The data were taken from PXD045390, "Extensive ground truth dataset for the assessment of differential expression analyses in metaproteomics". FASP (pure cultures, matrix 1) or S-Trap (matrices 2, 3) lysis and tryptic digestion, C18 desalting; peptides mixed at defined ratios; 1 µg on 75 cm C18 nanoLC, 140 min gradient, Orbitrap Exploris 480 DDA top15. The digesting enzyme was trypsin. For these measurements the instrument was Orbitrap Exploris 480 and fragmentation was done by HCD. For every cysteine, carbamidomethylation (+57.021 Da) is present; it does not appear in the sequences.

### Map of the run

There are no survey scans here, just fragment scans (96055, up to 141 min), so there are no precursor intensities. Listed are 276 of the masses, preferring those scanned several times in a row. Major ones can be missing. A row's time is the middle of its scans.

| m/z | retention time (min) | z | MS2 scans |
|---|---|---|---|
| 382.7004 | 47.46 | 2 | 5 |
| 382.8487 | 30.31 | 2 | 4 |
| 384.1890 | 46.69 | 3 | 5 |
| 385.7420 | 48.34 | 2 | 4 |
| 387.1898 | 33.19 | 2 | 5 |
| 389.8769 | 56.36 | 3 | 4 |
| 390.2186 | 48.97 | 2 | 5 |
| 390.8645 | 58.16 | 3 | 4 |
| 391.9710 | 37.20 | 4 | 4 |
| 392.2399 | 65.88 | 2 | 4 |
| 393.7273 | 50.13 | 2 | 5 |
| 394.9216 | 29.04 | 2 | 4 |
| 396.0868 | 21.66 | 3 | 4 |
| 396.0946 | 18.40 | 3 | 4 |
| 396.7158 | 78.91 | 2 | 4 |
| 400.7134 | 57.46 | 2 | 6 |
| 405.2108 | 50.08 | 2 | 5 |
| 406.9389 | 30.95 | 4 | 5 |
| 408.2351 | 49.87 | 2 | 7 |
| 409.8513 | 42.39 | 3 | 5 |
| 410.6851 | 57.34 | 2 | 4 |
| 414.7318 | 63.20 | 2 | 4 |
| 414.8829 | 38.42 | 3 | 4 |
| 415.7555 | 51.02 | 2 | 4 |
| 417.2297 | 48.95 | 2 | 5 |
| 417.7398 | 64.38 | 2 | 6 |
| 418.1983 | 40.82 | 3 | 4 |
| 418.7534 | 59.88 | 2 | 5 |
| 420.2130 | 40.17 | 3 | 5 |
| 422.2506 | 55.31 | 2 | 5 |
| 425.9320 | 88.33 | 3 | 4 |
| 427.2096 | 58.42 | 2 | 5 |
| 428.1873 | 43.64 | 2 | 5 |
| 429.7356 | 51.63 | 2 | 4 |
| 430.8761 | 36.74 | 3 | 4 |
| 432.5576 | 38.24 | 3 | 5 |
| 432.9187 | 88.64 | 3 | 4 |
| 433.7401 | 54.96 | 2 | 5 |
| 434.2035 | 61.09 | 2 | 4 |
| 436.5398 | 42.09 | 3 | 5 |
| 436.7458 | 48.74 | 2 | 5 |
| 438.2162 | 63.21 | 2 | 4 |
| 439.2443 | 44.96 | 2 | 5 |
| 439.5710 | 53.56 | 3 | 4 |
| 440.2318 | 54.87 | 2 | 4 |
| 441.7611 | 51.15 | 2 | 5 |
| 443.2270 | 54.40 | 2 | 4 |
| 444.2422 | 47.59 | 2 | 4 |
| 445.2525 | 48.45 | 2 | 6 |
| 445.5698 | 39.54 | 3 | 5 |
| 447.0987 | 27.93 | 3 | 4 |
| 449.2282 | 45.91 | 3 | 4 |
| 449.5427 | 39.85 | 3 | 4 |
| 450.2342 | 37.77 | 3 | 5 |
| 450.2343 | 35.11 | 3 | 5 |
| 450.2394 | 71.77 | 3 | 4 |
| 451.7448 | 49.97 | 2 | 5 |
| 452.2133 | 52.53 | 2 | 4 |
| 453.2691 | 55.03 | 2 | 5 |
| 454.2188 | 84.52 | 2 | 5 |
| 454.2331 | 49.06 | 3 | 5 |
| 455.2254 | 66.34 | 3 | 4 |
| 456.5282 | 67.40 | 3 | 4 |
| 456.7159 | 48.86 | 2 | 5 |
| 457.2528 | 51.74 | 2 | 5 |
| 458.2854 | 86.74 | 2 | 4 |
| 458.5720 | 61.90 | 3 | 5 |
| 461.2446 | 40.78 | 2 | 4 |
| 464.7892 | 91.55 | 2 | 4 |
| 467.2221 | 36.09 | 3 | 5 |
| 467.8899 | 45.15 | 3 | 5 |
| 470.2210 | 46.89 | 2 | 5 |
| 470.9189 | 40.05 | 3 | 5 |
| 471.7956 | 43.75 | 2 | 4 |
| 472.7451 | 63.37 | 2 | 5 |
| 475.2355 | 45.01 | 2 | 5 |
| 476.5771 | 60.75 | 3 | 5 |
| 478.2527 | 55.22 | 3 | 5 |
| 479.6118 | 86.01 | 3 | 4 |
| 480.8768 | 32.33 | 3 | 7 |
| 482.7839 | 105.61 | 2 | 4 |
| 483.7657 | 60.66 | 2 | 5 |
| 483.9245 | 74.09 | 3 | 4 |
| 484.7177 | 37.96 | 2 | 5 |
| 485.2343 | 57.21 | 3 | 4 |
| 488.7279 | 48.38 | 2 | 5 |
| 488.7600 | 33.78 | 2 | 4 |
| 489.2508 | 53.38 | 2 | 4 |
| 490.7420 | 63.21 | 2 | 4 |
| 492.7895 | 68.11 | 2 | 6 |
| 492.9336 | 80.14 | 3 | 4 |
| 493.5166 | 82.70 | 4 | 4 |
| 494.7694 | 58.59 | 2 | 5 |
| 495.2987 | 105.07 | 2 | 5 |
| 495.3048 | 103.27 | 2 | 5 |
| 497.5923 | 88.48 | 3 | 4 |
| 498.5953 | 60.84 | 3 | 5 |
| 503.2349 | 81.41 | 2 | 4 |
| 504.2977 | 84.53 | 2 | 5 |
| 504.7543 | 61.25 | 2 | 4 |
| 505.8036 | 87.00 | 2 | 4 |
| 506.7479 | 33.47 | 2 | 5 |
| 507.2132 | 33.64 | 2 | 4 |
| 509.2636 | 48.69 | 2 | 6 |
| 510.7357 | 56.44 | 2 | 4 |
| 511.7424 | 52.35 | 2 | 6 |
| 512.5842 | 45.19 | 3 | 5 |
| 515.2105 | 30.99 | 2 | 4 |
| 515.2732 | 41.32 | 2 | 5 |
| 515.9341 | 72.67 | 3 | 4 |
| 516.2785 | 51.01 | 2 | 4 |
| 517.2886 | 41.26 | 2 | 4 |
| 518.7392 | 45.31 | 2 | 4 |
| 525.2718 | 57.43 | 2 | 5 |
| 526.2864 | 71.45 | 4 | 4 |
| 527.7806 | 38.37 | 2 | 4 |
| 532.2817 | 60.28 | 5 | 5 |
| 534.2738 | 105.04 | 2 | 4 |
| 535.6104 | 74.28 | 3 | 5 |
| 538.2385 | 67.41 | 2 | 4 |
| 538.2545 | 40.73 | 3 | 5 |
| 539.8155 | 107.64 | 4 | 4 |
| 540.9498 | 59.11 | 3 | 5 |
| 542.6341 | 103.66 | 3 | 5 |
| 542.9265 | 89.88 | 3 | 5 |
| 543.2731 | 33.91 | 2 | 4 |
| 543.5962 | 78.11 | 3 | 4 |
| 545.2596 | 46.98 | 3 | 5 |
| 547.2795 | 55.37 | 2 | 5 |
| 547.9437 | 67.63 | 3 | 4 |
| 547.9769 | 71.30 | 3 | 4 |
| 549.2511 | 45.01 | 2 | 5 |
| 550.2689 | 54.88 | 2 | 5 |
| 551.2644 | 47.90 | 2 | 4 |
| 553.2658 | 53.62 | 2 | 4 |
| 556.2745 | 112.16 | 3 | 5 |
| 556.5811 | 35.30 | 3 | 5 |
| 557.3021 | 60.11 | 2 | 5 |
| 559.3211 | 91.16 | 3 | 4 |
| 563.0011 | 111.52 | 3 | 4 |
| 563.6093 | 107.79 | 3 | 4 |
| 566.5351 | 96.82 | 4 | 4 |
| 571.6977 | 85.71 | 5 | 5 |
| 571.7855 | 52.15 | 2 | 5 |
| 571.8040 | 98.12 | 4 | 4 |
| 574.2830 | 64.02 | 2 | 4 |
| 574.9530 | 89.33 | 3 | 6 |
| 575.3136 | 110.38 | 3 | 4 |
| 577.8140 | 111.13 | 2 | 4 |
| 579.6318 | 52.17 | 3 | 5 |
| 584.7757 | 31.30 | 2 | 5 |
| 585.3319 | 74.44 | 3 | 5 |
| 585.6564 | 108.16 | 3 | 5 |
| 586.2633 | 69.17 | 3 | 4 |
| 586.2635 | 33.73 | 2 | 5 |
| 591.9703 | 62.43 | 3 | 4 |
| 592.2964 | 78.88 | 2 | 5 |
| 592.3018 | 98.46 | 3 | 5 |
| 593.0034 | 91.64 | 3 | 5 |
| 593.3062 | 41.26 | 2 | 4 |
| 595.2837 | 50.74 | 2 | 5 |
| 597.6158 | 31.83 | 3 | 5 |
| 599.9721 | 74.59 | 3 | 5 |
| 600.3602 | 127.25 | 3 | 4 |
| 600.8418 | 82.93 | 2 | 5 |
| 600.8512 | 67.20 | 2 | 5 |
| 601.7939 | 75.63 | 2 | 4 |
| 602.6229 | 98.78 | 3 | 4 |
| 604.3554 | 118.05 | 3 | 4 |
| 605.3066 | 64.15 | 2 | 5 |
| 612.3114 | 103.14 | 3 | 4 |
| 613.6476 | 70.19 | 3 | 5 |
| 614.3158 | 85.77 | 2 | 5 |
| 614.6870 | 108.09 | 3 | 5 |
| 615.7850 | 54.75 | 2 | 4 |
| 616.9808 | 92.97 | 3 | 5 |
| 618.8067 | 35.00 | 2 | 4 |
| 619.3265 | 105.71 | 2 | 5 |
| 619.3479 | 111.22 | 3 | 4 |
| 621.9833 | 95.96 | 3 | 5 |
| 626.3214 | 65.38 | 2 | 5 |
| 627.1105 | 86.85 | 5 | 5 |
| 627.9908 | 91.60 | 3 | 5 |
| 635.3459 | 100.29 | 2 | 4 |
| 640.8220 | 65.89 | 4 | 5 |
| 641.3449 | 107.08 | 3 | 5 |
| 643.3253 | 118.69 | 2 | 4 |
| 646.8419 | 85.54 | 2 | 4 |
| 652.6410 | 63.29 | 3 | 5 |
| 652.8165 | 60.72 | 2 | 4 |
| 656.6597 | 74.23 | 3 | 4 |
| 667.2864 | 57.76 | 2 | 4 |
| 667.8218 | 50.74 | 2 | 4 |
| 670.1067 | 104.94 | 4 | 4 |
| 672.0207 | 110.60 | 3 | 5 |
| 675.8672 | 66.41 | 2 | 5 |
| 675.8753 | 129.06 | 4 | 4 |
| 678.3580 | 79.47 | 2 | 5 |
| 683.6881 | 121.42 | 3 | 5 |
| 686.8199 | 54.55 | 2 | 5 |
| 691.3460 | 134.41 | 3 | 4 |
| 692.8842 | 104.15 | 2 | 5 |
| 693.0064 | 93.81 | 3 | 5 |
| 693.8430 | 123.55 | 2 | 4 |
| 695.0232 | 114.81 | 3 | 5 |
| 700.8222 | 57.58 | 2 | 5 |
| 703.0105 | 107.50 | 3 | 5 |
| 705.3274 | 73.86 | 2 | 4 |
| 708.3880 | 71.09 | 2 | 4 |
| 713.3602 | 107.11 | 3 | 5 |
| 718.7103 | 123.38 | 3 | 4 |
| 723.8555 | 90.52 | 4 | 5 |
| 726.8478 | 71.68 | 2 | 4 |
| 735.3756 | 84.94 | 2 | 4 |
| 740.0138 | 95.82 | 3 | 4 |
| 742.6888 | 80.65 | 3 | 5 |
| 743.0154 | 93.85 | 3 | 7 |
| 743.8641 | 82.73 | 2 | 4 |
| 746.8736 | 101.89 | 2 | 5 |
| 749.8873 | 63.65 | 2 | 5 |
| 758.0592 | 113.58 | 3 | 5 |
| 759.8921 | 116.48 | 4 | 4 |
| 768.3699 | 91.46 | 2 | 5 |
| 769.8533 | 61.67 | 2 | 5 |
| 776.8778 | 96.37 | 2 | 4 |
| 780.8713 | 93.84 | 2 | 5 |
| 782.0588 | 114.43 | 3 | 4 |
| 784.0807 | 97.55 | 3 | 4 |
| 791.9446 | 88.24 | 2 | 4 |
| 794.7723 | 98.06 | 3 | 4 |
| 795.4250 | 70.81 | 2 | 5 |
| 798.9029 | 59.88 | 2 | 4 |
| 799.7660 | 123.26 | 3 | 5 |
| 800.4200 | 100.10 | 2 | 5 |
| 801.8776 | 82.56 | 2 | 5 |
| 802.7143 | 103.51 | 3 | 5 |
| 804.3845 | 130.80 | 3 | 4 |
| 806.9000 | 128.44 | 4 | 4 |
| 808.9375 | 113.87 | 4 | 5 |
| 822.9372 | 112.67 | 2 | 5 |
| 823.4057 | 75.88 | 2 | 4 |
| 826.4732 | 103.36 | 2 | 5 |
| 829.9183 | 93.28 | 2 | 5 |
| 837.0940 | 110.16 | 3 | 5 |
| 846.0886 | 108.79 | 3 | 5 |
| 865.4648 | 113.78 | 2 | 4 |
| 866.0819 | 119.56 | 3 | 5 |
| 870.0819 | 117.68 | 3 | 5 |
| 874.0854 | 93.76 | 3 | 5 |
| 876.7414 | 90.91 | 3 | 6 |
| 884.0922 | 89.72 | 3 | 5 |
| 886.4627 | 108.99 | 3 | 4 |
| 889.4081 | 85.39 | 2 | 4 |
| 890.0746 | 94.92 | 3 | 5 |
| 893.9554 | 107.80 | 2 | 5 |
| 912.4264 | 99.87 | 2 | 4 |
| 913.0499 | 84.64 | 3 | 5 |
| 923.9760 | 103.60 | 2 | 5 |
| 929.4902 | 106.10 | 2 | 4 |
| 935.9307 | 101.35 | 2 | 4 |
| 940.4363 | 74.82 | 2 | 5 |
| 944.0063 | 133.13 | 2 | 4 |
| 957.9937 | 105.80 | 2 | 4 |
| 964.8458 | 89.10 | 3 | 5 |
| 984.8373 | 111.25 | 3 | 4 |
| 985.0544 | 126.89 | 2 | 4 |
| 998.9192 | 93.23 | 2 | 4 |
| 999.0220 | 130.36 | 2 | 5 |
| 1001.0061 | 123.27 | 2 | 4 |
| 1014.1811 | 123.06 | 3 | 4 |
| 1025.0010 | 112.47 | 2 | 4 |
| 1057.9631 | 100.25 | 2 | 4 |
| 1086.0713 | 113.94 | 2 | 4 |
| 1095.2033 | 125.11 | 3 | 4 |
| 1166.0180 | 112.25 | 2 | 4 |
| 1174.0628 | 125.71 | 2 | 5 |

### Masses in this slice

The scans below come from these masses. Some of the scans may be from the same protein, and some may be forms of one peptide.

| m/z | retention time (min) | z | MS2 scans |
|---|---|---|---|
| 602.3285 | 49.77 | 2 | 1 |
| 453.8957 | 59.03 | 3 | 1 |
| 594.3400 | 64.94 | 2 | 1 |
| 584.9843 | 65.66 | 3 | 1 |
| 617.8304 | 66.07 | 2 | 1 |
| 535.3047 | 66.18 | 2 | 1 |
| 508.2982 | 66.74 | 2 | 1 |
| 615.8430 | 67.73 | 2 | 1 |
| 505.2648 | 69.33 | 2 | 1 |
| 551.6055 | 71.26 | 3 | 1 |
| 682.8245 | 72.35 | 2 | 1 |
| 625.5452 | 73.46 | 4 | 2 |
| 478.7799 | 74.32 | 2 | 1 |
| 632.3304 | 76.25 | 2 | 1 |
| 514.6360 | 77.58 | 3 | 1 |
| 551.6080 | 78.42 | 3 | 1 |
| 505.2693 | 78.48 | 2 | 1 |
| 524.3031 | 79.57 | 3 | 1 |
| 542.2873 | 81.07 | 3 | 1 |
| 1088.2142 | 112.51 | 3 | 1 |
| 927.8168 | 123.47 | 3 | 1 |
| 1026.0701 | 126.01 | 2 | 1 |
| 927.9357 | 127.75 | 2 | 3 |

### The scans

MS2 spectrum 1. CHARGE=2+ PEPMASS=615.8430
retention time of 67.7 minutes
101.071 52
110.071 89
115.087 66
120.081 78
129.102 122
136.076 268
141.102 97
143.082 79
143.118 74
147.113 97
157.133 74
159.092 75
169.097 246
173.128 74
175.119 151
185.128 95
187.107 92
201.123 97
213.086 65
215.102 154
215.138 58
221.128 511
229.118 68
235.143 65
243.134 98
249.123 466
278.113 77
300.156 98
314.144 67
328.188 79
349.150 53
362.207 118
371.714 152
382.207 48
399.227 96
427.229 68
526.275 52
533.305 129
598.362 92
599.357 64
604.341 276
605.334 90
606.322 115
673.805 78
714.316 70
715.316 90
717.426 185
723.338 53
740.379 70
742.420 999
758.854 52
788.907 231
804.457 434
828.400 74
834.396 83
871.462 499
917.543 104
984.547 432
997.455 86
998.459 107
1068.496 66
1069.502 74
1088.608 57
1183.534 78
Possible identities: {"AAGNLSIAGTSIR": "favoured", "AAGNLSLAGTSIR": "outside chance"}
Explained peaks for the leading candidate:
a2 115.087
b2 143.082
y1 175.119
b4 314.144
b5 427.229
y5 533.305
y6 604.341
y7 717.426
y8 804.457
y9 917.543
y11 1088.608
Looks chimeric with: VDLAVYNAYNDTKNDK, 3+, precursor 614.97. Ions: y1 147.113, b2 215.102, b3 328.188, y7 834.396, y8 997.455, y9 1068.496

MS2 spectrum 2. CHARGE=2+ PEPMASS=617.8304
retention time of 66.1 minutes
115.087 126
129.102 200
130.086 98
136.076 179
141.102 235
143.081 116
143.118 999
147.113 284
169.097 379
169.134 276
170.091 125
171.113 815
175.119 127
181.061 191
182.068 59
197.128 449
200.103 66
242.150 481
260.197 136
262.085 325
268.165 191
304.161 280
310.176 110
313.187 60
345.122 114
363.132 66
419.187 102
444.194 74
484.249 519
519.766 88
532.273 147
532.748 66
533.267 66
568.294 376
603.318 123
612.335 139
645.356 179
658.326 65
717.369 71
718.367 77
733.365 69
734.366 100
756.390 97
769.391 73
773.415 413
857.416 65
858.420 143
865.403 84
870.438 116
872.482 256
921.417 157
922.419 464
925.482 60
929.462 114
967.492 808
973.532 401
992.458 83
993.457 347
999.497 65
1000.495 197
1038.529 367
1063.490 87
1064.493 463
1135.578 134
Possible identities: {"VPAPTCSVLYK": "secure"}
Explained peaks:
y1-H2O 129.102
y1-NH3 130.086
immonium Y 136.076
y1 147.113
a2 169.134
b2 197.128
b3 268.165
y2 310.176
y8^2 484.249
y9^2 519.766
y10^2 568.294
internal PTCSVL 658.326
y6 769.391
y7 870.438
b9 925.482
y8 967.492
y9 1038.529
y10 1135.578
Looks chimeric with: AVAAGM(+15.99)NPMDLK, 2+, precursor 617.30. Ions: b2 171.113, b3 242.150, y2 260.197, b4 313.187, y5 603.318, y8 921.417, y9 992.458, y10 1063.490

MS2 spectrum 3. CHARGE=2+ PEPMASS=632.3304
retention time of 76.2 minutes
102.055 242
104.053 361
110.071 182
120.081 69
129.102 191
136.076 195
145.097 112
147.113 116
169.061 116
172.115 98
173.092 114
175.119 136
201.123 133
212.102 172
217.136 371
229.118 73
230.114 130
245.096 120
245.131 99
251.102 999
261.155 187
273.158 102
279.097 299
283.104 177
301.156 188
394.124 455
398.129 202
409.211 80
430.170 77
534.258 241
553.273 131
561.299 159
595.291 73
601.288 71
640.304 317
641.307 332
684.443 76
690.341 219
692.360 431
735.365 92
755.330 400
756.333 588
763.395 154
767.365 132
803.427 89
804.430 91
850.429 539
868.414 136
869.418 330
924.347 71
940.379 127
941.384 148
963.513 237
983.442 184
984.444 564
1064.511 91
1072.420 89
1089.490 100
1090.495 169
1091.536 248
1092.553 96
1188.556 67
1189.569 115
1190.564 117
Possible identities: {"ATGALSAPSVDFK": "secure"}
Explained peaks:
immonium F 120.081
y1-H2O 129.102
a2 145.097
y1 147.113
b2 173.092
b3-H2O 212.102
b3 230.114
y3 409.211
y6 692.360
y7 763.395
y8 850.429
y9 963.513
Looks chimeric with: DYDLDSGSFSR, 2+, precursor 631.27. Ions: y1 175.119, b2 279.097, b3 394.124, y5 553.273, y6 640.304, y7 755.330, y8 868.414, y9 983.442

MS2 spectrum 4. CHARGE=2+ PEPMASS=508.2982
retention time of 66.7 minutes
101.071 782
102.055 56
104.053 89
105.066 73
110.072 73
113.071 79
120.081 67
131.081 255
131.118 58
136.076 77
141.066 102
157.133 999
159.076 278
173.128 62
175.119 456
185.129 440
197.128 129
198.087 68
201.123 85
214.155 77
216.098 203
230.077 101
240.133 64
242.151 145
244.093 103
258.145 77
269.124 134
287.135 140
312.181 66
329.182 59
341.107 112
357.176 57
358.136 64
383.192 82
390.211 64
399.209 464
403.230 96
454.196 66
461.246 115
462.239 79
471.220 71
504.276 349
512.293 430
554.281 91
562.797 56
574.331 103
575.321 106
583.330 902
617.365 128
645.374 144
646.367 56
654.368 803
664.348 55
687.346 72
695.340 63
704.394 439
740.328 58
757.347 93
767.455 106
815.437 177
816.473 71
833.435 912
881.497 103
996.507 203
Possible identities: {"LSGLALAASGR": "probable"}
Explained peaks:
a2 173.128
y1 175.119
b2 201.123
b3-H2O 240.133
b3 258.145
y4 390.211
y5 461.246
y6 574.331
y7 645.374
Looks chimeric with: ASQLQDNLAALSHR, 3+, precursor 508.60. Ions: b2 159.076, b3 287.135, y2 312.181, y3 399.209, y4 512.293, y5 583.330, y6 654.368, b7 757.347, y7 767.455, y8 881.497

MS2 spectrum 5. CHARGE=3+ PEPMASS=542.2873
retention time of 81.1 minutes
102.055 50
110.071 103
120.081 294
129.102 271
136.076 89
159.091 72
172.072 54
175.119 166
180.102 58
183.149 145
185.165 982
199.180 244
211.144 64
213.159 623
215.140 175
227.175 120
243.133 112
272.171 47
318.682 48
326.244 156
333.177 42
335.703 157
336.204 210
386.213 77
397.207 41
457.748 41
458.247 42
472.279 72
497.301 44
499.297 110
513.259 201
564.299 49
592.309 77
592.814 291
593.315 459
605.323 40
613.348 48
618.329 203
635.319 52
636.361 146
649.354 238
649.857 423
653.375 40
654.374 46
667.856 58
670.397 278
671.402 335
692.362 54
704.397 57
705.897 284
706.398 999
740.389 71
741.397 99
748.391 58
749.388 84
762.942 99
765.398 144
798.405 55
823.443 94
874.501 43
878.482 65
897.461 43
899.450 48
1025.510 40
Possible identities: {"ELFPIPEADQPGRR": "uncertain", "EIFPIPEADQPGRR": "outside chance"}
Explained peaks for the leading candidate:
a1 102.055
immonium F 120.081
y1 175.119
a2 215.140
b2 243.133
y9^2 513.259
y5 613.348
y11^2 618.329
y13^2 748.391
b8 897.461
y9 1025.510
Looks chimeric with: KYDLDLIEHINPR, 3+, precursor 542.63. Ions: y2 272.171, y3 386.213, y4 499.297, y5 636.361, y6 765.398, y7 878.482

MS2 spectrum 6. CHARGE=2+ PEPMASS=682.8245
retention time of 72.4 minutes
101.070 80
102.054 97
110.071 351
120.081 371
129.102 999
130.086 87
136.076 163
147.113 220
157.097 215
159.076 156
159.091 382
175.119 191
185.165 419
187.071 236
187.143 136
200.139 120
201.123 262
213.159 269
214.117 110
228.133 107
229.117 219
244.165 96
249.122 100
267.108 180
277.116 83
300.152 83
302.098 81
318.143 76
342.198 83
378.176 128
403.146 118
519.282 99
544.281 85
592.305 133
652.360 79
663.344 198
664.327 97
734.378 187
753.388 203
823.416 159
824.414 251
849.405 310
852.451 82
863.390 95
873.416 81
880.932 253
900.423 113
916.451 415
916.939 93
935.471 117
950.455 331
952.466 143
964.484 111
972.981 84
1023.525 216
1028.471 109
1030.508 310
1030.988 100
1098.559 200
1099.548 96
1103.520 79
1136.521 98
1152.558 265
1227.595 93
Possible identities: {"LDWTDAATSQTR": "secure"}
Explained peaks:
immonium Q 101.070
immonium W 159.091
y1 175.119
a2 201.123
b2 229.117
y5 592.305
y6 663.344
y7 734.378
y8 849.405
y9 950.455
y10 1136.521

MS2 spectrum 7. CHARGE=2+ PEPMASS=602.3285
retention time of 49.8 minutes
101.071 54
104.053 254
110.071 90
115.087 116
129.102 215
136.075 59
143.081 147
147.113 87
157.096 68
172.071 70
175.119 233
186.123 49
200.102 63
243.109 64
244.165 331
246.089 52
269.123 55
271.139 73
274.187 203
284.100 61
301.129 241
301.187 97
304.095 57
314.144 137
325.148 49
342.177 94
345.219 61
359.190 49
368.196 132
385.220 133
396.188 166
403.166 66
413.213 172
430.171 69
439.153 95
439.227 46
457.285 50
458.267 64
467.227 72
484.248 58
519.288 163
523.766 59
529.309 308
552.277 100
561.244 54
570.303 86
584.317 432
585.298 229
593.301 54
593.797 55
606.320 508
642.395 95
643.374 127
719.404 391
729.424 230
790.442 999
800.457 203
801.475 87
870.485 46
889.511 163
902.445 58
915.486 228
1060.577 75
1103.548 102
Possible identities: {"AAGNVAISGTSVR at M+1": "secure"}
Explained peaks:
a2 115.087
b2 143.081
internal GN 172.071
y1 175.119
b3 200.102
internal AGN 243.109
internal GNV 271.139
y2 274.187
b4 314.144
internal AGNV 342.177
internal ISGT 359.190
a5 385.220
b5-NH3 396.188
b5 413.213
b6-NH3 467.227
b6 484.248
y5 519.288
y6 606.320
y7 719.404
y8 790.442
y9 889.511
y11 1060.577

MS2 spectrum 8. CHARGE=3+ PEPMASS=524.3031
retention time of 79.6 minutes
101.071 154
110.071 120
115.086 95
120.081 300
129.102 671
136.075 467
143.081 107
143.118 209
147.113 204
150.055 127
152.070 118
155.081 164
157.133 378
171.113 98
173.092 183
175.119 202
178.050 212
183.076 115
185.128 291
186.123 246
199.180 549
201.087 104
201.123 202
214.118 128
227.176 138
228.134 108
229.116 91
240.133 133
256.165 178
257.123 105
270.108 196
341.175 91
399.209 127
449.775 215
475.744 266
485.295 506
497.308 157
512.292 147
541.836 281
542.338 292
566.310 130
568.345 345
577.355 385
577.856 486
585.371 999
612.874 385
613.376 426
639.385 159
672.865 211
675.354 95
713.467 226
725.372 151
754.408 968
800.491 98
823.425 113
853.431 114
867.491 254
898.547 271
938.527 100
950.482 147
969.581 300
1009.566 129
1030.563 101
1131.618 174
Possible identities: {"IINVTSQHFISAIK": "probable"}
Explained peaks:
immonium Q 101.071
immonium H 110.071
immonium F 120.081
y1-H2O 129.102
y1 147.113
a2 199.180
y4-NH3^2 201.123
b2 227.176
y10^2 566.310
y12^2 672.865
y9 1030.563
y10 1131.618
Looks chimeric with: KPTVAAADLAAIAGQKPVITR, 4+, precursor 523.56. Ions: y1 175.119, b5 497.308, b6 568.345, y5 585.371, b7 639.385, y6 713.467, b8 754.408, b9 867.491, y8 898.547, b10 938.527, y9 969.581, b11 1009.566

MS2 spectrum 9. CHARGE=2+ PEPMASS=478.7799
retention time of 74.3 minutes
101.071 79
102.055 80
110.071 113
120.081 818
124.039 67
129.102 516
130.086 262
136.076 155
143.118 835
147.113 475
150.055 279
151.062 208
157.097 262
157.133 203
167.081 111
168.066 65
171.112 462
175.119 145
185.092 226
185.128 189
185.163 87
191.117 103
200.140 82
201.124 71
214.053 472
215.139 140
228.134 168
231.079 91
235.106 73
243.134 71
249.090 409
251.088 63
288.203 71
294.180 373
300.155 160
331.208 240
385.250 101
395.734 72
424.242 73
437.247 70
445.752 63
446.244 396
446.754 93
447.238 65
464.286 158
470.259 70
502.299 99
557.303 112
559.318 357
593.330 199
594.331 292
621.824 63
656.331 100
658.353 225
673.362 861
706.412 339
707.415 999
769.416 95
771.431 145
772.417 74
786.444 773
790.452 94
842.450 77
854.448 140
Possible identities: {"AVINLDVGR": "probable"}
Explained peaks:
a2 143.118
b2 171.112
y1 175.119
y3 331.208
y5 559.318
y6-NH3 656.331
y6 673.362
y7-NH3 769.416
y7 786.444

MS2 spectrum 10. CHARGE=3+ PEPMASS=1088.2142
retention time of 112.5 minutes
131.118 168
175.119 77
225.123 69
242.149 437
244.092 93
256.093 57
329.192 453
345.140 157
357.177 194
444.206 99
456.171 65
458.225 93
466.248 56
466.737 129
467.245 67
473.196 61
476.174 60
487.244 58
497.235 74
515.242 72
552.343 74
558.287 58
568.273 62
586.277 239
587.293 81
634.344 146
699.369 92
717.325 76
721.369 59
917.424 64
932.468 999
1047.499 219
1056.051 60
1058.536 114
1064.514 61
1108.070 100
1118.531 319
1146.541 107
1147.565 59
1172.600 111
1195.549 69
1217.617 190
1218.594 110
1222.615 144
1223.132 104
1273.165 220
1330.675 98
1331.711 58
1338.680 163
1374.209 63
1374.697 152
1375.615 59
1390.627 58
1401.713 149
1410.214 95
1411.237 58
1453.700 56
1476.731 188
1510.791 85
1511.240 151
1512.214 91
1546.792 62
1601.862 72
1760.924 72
Possible identities: {"LQDSAAMTTQVLQDGTSIALVADPNSPAHPGR at M+1": "secure"}
Explained peaks:
y1 175.119
b2-NH3 225.123
b2 242.149
internal QD 244.092
y3 329.192
internal DSAA 345.140
b3 357.177
b4 444.206
y9-NH3^2 458.225
y4 466.248
y9^2 466.737
b5-H2O 497.235
b5 515.242
a6 558.287
b6-H2O 568.273
b6 586.277
y6 634.344
b7 717.325
y7 721.369
y9 932.468
y10 1047.499
y21^2 1058.536
y22^2 1108.070
y11 1118.531
b11 1146.541
y12 1217.617
y24^2 1222.615
y25^2 1273.165
y13 1330.675
y26^2 1338.680
y27^2 1374.209
y14 1401.713
y16 1601.862

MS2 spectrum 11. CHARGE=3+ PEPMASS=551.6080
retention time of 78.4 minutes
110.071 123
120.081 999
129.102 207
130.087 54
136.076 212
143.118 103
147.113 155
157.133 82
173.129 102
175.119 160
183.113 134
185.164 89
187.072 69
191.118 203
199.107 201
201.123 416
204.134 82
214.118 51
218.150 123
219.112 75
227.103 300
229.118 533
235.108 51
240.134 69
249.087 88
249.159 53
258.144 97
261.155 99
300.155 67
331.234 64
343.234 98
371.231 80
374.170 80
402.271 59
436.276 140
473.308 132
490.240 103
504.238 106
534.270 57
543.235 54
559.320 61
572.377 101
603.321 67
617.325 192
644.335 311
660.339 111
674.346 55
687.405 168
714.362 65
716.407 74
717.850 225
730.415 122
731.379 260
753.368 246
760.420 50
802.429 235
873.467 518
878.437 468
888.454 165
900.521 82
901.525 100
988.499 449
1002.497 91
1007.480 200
Possible identities: {"FADNRLDFDANLGGK": "favoured", "FADNRLDFDGNLAGK": "outside chance"}
Explained peaks for the leading candidate:
immonium F 120.081
y1-H2O 129.102
y1-NH3 130.087
y1 147.113
a2 191.118
y2 204.134
b2 219.112
y3 261.155
b8^2 490.240
y6 559.320
y11^2 603.321
y12^2 660.339
y7 674.346
y13^2 717.850
y14^2 753.368
Looks chimeric with: LDADDVAAIAK, 2+, precursor 551.29. Ions: y2 218.150, b2 229.118, b3 300.155, y3 331.234, y4 402.271, y5 473.308, y6 572.377, y7 687.405, y8 802.429, y9 873.467, y10 988.499

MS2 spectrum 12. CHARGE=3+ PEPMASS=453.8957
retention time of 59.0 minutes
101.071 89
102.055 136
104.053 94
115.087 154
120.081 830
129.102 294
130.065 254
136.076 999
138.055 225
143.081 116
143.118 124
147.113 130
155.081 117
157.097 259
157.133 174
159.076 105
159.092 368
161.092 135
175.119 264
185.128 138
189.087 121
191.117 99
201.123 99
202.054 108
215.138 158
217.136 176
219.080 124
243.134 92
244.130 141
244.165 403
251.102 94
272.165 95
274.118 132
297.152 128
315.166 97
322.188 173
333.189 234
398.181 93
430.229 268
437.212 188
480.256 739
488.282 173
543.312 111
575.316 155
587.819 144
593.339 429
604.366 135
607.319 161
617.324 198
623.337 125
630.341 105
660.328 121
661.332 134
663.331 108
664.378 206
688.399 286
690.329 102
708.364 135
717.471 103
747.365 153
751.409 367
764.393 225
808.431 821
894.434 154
Possible identities: {"YGHVWSSLGEPK": "favoured"}
Explained peaks:
immonium E 102.055
y1-H2O 129.102
immonium Y 136.076
y1 147.113
immonium W 159.092
y2 244.165
y4 430.229
y5 543.312
y6 630.341
Looks chimeric with: VGSAIFGTR, 2+, precursor 454.25. Ions: b2 157.097, y1 175.119, b3 244.130, b4 315.166, y3 333.189, y4 480.256, b6 575.316, y5 593.339, y6 664.378, y7 751.409, y8 808.431

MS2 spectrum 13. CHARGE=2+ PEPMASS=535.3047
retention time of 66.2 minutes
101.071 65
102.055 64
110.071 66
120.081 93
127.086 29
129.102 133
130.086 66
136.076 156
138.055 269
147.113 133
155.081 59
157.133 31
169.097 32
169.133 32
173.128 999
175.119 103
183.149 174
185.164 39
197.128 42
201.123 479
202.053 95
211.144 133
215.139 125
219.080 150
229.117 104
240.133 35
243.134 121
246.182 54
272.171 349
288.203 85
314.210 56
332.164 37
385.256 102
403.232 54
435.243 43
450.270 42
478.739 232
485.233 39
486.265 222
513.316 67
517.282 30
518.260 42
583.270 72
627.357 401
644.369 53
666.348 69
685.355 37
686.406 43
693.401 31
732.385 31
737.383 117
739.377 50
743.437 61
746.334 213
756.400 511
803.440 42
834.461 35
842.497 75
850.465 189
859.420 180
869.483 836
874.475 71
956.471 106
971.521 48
Possible identities: {"SILENQIPR": "secure"}
Explained peaks:
immonium Q 101.071
immonium E 102.055
a2 173.128
y1 175.119
b2 201.123
internal LE-CO 215.139
internal LE 243.134
y2 272.171
b3 314.210
y3 385.256
y7^2 435.243
internal LENQ 485.233
y4 513.316
y5 627.357
b6 685.355
y6-NH3 739.377
y6 756.400
y7 869.483
Looks chimeric with: LPLYSGYEK, 2+, precursor 535.28. Ions: y1 147.113, b2 211.144, y5 583.270, y6 746.334, y7 859.420, y8 956.471

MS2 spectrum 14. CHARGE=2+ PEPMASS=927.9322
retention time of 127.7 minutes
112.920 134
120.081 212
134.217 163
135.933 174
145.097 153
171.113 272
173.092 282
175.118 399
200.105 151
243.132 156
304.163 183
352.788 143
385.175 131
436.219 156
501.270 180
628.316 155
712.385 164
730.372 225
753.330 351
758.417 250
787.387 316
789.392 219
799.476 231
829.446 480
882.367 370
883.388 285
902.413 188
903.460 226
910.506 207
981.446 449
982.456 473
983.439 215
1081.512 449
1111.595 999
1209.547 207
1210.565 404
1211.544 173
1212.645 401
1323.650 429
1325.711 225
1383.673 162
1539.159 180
Possible identities: unassigned

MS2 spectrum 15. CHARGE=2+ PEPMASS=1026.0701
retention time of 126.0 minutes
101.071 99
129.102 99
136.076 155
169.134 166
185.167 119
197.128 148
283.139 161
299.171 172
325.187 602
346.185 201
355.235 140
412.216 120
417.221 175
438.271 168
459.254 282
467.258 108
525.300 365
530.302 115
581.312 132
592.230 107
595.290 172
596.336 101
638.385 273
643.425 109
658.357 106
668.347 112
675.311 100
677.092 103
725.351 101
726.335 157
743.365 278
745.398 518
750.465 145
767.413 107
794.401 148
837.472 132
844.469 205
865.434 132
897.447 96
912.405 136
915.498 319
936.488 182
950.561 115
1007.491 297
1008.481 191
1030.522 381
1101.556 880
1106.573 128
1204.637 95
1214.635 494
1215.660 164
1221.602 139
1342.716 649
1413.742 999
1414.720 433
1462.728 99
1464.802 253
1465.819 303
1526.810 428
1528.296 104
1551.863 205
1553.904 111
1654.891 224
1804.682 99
Possible identities: {"LSPVQIAQLADAVSQLAGNR": "secure"}
Explained peaks:
immonium Q 101.071
internal PV-CO 169.134
internal PV 197.128
internal PVQ 325.187
y3 346.185
internal SPVQ 412.216
y4 417.221
internal PVQI 438.271
b5 525.300
y5 530.302
b6 638.385
y6 658.357
y7 745.398
b8 837.472
y8 844.469
y9 915.498
b9 950.561
y10 1030.522
y11 1101.556
y12 1214.635
y13 1342.716
y14 1413.742
y15 1526.810
y16 1654.891

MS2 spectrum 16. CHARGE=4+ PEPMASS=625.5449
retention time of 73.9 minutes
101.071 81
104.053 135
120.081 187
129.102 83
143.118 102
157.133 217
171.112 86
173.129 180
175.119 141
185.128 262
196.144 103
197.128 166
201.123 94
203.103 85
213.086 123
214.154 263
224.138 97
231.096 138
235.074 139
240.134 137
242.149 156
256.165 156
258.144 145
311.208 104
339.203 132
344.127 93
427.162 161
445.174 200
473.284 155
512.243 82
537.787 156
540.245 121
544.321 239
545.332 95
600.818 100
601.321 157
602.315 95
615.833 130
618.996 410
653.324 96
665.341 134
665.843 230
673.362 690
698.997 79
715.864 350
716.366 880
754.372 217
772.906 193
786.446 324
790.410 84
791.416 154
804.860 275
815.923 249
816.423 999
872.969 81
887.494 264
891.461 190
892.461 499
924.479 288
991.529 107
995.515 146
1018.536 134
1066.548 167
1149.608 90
Possible identities: no peptide assigned
Seems to contain ions of: ETMTIEAAINR, 2+, precursor 624.82. Ions: y1 175.119, b2 231.096, y4 473.284, y5 544.321, y6 673.362, y7 786.446, y8 887.494, y9 1018.536

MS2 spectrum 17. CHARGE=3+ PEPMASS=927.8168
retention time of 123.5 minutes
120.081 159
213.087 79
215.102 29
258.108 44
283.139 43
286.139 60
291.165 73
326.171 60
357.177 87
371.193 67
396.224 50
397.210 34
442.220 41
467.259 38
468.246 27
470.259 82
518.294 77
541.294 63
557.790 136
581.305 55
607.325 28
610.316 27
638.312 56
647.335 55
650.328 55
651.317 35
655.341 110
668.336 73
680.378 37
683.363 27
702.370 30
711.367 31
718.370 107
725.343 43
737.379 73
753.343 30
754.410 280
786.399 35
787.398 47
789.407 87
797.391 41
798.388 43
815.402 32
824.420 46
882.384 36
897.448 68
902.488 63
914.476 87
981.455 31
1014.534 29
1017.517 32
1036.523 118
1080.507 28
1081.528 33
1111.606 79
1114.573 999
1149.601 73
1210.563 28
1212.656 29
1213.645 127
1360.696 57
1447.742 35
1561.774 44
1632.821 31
Possible identities: {"VDAALANVPANIANSFVPDLAAEGAVSGK": "secure"}
Explained peaks:
immonium F 120.081
internal PD 213.087
b2 215.102
internal DAA 258.108
internal PAN 283.139
b3 286.139
y3 291.165
internal PDL 326.171
b4 357.177
internal DAAL 371.193
internal PANI 396.224
internal PDLA 397.210
internal PANIA 467.259
internal PDLAA 468.246
b5 470.259
y6 518.294
b6 541.294
y12^2 557.790
internal PANIAN 581.305
y13^2 607.325
b7-NH3 638.312
y7 647.335
b7 655.341
y8 718.370
b8-NH3 737.379
b8 754.410
y9 789.407
y10 902.488
y21^2 1014.534
y11 1017.517
y12 1114.573
y13 1213.645
y14 1360.696
y15 1447.742
y16 1561.774
y17 1632.821

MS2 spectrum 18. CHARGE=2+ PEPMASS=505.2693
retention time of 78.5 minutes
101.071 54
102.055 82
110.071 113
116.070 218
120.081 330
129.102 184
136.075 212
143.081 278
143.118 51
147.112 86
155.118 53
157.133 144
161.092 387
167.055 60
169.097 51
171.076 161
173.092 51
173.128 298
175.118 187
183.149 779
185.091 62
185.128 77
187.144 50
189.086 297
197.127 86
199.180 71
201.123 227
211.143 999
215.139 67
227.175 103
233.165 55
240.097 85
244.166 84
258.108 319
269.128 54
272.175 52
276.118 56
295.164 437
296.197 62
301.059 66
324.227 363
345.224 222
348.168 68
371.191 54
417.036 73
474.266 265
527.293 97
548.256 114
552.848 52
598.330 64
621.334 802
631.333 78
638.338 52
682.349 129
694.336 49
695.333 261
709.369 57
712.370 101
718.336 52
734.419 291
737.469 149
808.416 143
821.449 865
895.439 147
Possible identities: {"STSLFEGLR": "secure"}
Explained peaks:
immonium E 102.055
immonium F 120.081
a2 161.092
b2-H2O 171.076
y1 175.118
b2 189.086
b3-H2O 258.108
b3 276.118
y3 345.224
b4-H2O 371.191
y4 474.266
y5 621.334
y6 734.419
y7 821.449

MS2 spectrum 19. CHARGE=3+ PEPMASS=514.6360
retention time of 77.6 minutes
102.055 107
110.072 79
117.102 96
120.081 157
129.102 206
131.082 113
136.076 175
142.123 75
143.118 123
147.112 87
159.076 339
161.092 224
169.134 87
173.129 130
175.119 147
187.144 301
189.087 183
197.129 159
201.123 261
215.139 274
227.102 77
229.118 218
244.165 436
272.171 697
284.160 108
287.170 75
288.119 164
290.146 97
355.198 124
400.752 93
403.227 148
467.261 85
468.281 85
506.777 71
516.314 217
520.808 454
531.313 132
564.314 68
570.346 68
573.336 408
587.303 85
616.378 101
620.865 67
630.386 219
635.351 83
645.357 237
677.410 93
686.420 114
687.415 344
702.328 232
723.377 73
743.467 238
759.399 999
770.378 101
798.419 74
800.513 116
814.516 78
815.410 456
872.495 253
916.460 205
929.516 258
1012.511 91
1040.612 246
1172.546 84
Possible identities: {"TSITVPEKLPTSLR": "secure"}
Explained peaks:
immonium E 102.055
a2 161.092
y1 175.119
b2 189.087
b3-H2O 284.160
y5^2 287.170
y9^2 520.808
y10^2 570.346
y5 573.336
y11^2 620.865
y12^2 677.410
y6 686.420
y7 814.516
y9 1040.612

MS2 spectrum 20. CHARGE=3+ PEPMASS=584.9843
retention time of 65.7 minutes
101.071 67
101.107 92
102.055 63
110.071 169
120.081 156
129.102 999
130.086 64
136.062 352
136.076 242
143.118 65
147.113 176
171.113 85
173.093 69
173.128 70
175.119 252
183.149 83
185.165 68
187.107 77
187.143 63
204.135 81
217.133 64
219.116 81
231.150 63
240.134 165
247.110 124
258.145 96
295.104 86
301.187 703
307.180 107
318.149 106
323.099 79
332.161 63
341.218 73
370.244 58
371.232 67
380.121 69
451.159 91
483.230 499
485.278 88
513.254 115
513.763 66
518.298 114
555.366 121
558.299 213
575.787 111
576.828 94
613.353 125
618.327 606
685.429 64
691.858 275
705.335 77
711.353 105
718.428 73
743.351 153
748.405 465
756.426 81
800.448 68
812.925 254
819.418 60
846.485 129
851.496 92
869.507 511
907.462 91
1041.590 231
Possible identities: {"KELFPIPEADQPGRR": "favoured", "KEIFPIPEADQPGRR": "outside chance"}
Explained peaks for the leading candidate:
immonium Q 101.071
a1 101.107
immonium E 102.055
immonium F 120.081
y1 175.119
b2-H2O 240.134
b2 258.145
y5^2 307.180
b3 371.232
y9^2 513.254
b4 518.298
y5 613.353
y11^2 618.327
y12^2 691.858
y6-NH3 711.353
y13^2 748.405
y14^2 812.925
Looks chimeric with: KGALDIASLPGK, 2+, precursor 585.35. Ions: y1 147.113, y2 204.135, y3 301.187, b4 370.244, b8 756.426, y8 800.448, b9 869.507, y11 1041.590

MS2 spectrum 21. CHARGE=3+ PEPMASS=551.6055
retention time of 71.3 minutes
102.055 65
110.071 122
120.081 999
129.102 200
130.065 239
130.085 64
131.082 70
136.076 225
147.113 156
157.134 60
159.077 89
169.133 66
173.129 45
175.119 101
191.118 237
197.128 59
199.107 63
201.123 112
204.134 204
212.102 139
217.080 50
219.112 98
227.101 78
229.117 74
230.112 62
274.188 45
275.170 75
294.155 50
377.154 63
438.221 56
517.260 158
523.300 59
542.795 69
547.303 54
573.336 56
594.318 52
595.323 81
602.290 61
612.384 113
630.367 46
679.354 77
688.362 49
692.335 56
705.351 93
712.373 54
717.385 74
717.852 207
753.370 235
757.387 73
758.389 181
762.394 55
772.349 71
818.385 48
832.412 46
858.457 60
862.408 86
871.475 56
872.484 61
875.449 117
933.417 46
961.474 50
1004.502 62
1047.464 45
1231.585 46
Possible identities: {"FANDRVDFDANLAGK": "secure"}
Explained peaks:
immonium F 120.081
y1-H2O 129.102
y1-NH3 130.085
y1 147.113
a2 191.118
y2 204.134
b2 219.112
y3 275.170
y6 573.336
y7 688.362
y13^2 717.852
y14^2 753.370
b7 818.385

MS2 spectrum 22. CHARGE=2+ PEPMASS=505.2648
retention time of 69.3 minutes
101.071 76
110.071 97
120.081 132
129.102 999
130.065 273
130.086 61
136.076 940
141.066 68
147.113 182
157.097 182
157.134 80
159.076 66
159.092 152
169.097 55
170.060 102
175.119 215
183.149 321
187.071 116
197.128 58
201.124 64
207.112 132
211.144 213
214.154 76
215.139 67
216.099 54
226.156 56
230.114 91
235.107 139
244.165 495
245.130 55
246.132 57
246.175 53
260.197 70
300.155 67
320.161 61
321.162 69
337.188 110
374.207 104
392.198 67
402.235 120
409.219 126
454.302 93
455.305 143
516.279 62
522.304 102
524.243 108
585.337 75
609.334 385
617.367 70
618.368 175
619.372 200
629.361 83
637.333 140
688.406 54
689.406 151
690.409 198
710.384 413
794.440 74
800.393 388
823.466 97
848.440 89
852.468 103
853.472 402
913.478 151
Possible identities: {"ADLTSIAYR": "probable"}
Explained peaks:
immonium Y 136.076
a2 159.076
y1 175.119
b2 187.071
b3 300.155
y3 409.219
y4 522.304
y5 609.334
y6 710.384
y7 823.466
Looks chimeric with: GVYAYPIPK, 2+, precursor 504.28. Ions: y1 147.113, b2 157.097, y2 244.165, b3 320.161, y4 454.302, y5 617.367, y6 688.406

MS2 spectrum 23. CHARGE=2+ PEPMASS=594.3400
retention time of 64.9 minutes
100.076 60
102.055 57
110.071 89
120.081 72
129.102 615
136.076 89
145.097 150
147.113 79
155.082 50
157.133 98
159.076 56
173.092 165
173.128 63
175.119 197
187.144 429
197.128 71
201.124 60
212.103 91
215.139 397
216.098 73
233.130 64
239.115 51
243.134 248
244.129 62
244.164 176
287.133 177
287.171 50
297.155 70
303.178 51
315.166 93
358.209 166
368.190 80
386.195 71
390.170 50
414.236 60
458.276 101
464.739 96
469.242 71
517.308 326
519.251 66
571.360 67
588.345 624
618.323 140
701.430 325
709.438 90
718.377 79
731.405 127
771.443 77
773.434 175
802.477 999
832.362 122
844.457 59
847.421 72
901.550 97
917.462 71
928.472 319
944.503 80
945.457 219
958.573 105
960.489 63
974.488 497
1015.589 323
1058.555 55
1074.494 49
Possible identities: {"ATGGVTIAGTAIR": "secure"}
Explained peaks:
a2 145.097
b2-H2O 155.082
b2 173.092
y1 175.119
b3-H2O 212.103
internal TGG 216.098
b4 287.133
internal TGGV 315.166
b5-H2O 368.190
b6-H2O 469.242
y5 517.308
y6 588.345
y7 701.430
y8 802.477
y9 901.550
y10 958.573
y11 1015.589
Looks chimeric with: TLGGEIVTDAGR, 2+, precursor 594.82. Ions: b2 215.139, y3 303.178, y5 519.251, y6 618.323, y7 731.405, y9 917.462, y10 974.488

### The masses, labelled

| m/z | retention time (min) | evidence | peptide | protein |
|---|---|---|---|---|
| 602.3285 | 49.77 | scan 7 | AAGNVAISGTSVR at M+1 | Filamentous hemagglutinin adherence factor (Q1MB16) |
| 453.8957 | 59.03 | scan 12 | YGHVWSSLGEPK (uncertain) | Vanillate O-demethylase oxygenase-like C-terminal catalytic domain-containing protein (Q1M7H2), if the peptide is right |
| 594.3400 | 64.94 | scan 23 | ATGGVTIAGTAIR | Filamentous hemagglutinin adherence factor (Q1MB16) |
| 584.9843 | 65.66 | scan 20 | KELFPIPEADQPGRR (I or L uncertain) | Vanillate O-demethylase oxygenase-like C-terminal catalytic domain-containing protein (Q1M7H2) |
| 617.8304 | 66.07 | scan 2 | VPAPTCSVLYK | Vanillate O-demethylase oxygenase-like C-terminal catalytic domain-containing protein (Q1M7H2) |
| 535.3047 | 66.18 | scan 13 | SILENQIPR | Vanillate O-demethylase oxygenase-like C-terminal catalytic domain-containing protein (Q1M7H2) |
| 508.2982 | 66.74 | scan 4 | LSGLALAASGR | Filamentous hemagglutinin adherence factor (Q1MB16) |
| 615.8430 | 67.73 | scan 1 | AAGNLSIAGTSIR (I or L uncertain) | Filamentous hemagglutinin adherence factor (Q1MB16) |
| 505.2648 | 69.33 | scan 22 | ADLTSIAYR | Vanillate O-demethylase oxygenase-like C-terminal catalytic domain-containing protein (Q1M7H2) |
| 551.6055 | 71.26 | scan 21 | FANDRVDFDANLAGK | Filamentous hemagglutinin adherence factor (Q1MB16) |
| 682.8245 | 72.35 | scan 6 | LDWTDAATSQTR | Filamentous hemagglutinin adherence factor (Q1MB16) |
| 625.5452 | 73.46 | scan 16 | unknown | - |
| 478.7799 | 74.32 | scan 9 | AVINLDVGR | Filamentous hemagglutinin adherence factor (Q1MB16) |
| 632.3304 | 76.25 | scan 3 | ATGALSAPSVDFK | Filamentous hemagglutinin adherence factor (Q1MB16) |
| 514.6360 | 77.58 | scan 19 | TSITVPEKLPTSLR | Filamentous hemagglutinin adherence factor (Q1MB16) |
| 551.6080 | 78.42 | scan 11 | FADNRLDFDANLGGK (uncertain) | Filamentous hemagglutinin adherence factor (Q1MB16), if the peptide is right |
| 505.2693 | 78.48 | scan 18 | STSLFEGLR | Filamentous hemagglutinin adherence factor (Q1MB16) |
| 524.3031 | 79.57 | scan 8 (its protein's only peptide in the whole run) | IINVTSQHFISAIK | Uncharacterized protein (Q1MCA0) (rests on one peptide) |
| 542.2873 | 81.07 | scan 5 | ELFPIPEADQPGRR (I or L uncertain) | Vanillate O-demethylase oxygenase-like C-terminal catalytic domain-containing protein (Q1M7H2) |
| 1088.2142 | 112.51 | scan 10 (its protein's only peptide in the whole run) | LQDSAAMTTQVLQDGTSIALVADPNSPAHPGR at M+1 | Uncharacterized protein (Q1MCA0) (rests on one peptide) |
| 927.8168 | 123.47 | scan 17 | VDAALANVPANIANSFVPDLAAEGAVSGK | Filamentous hemagglutinin adherence factor (Q1MB16) |
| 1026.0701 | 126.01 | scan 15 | LSPVQIAQLADAVSQLAGNR | Filamentous hemagglutinin adherence factor (Q1MB16) |
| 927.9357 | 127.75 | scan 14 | unknown | - |

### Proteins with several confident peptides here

- Scans 1, 3, 4, 6, 7, 9, 15, 17, 18, 19, 21 and 23: 12 peptides of Filamentous hemagglutinin adherence factor (RL4382, Q1MB16, Rhizobium johnstonii). These scans cover residues 1074-1102, 1225-1236, 1240-1250, 1272-1284, 1358-1372, 1379-1391, 1486-1498, 1533-1545, 1758-1771, 1929-1957 and 2001-2009 of its 2033 residues. Scan 11 may belong here too.
- Scans 2, 5, 13, 20 and 22: 5 peptides of Vanillate O-demethylase oxygenase-like C-terminal catalytic domain-containing protein (pRL100334, Q1M7H2, Rhizobium johnstonii). These scans cover residues 71-85, 169-179, 234-242 and 256-264 of its 281 residues. Scan 12 may belong here too.
- Scans 8 and 10: 2 peptides of Uncharacterized protein (RL3941, Q1MCA0, Rhizobium johnstonii). These scans cover residues 45-90 of its 93 residues.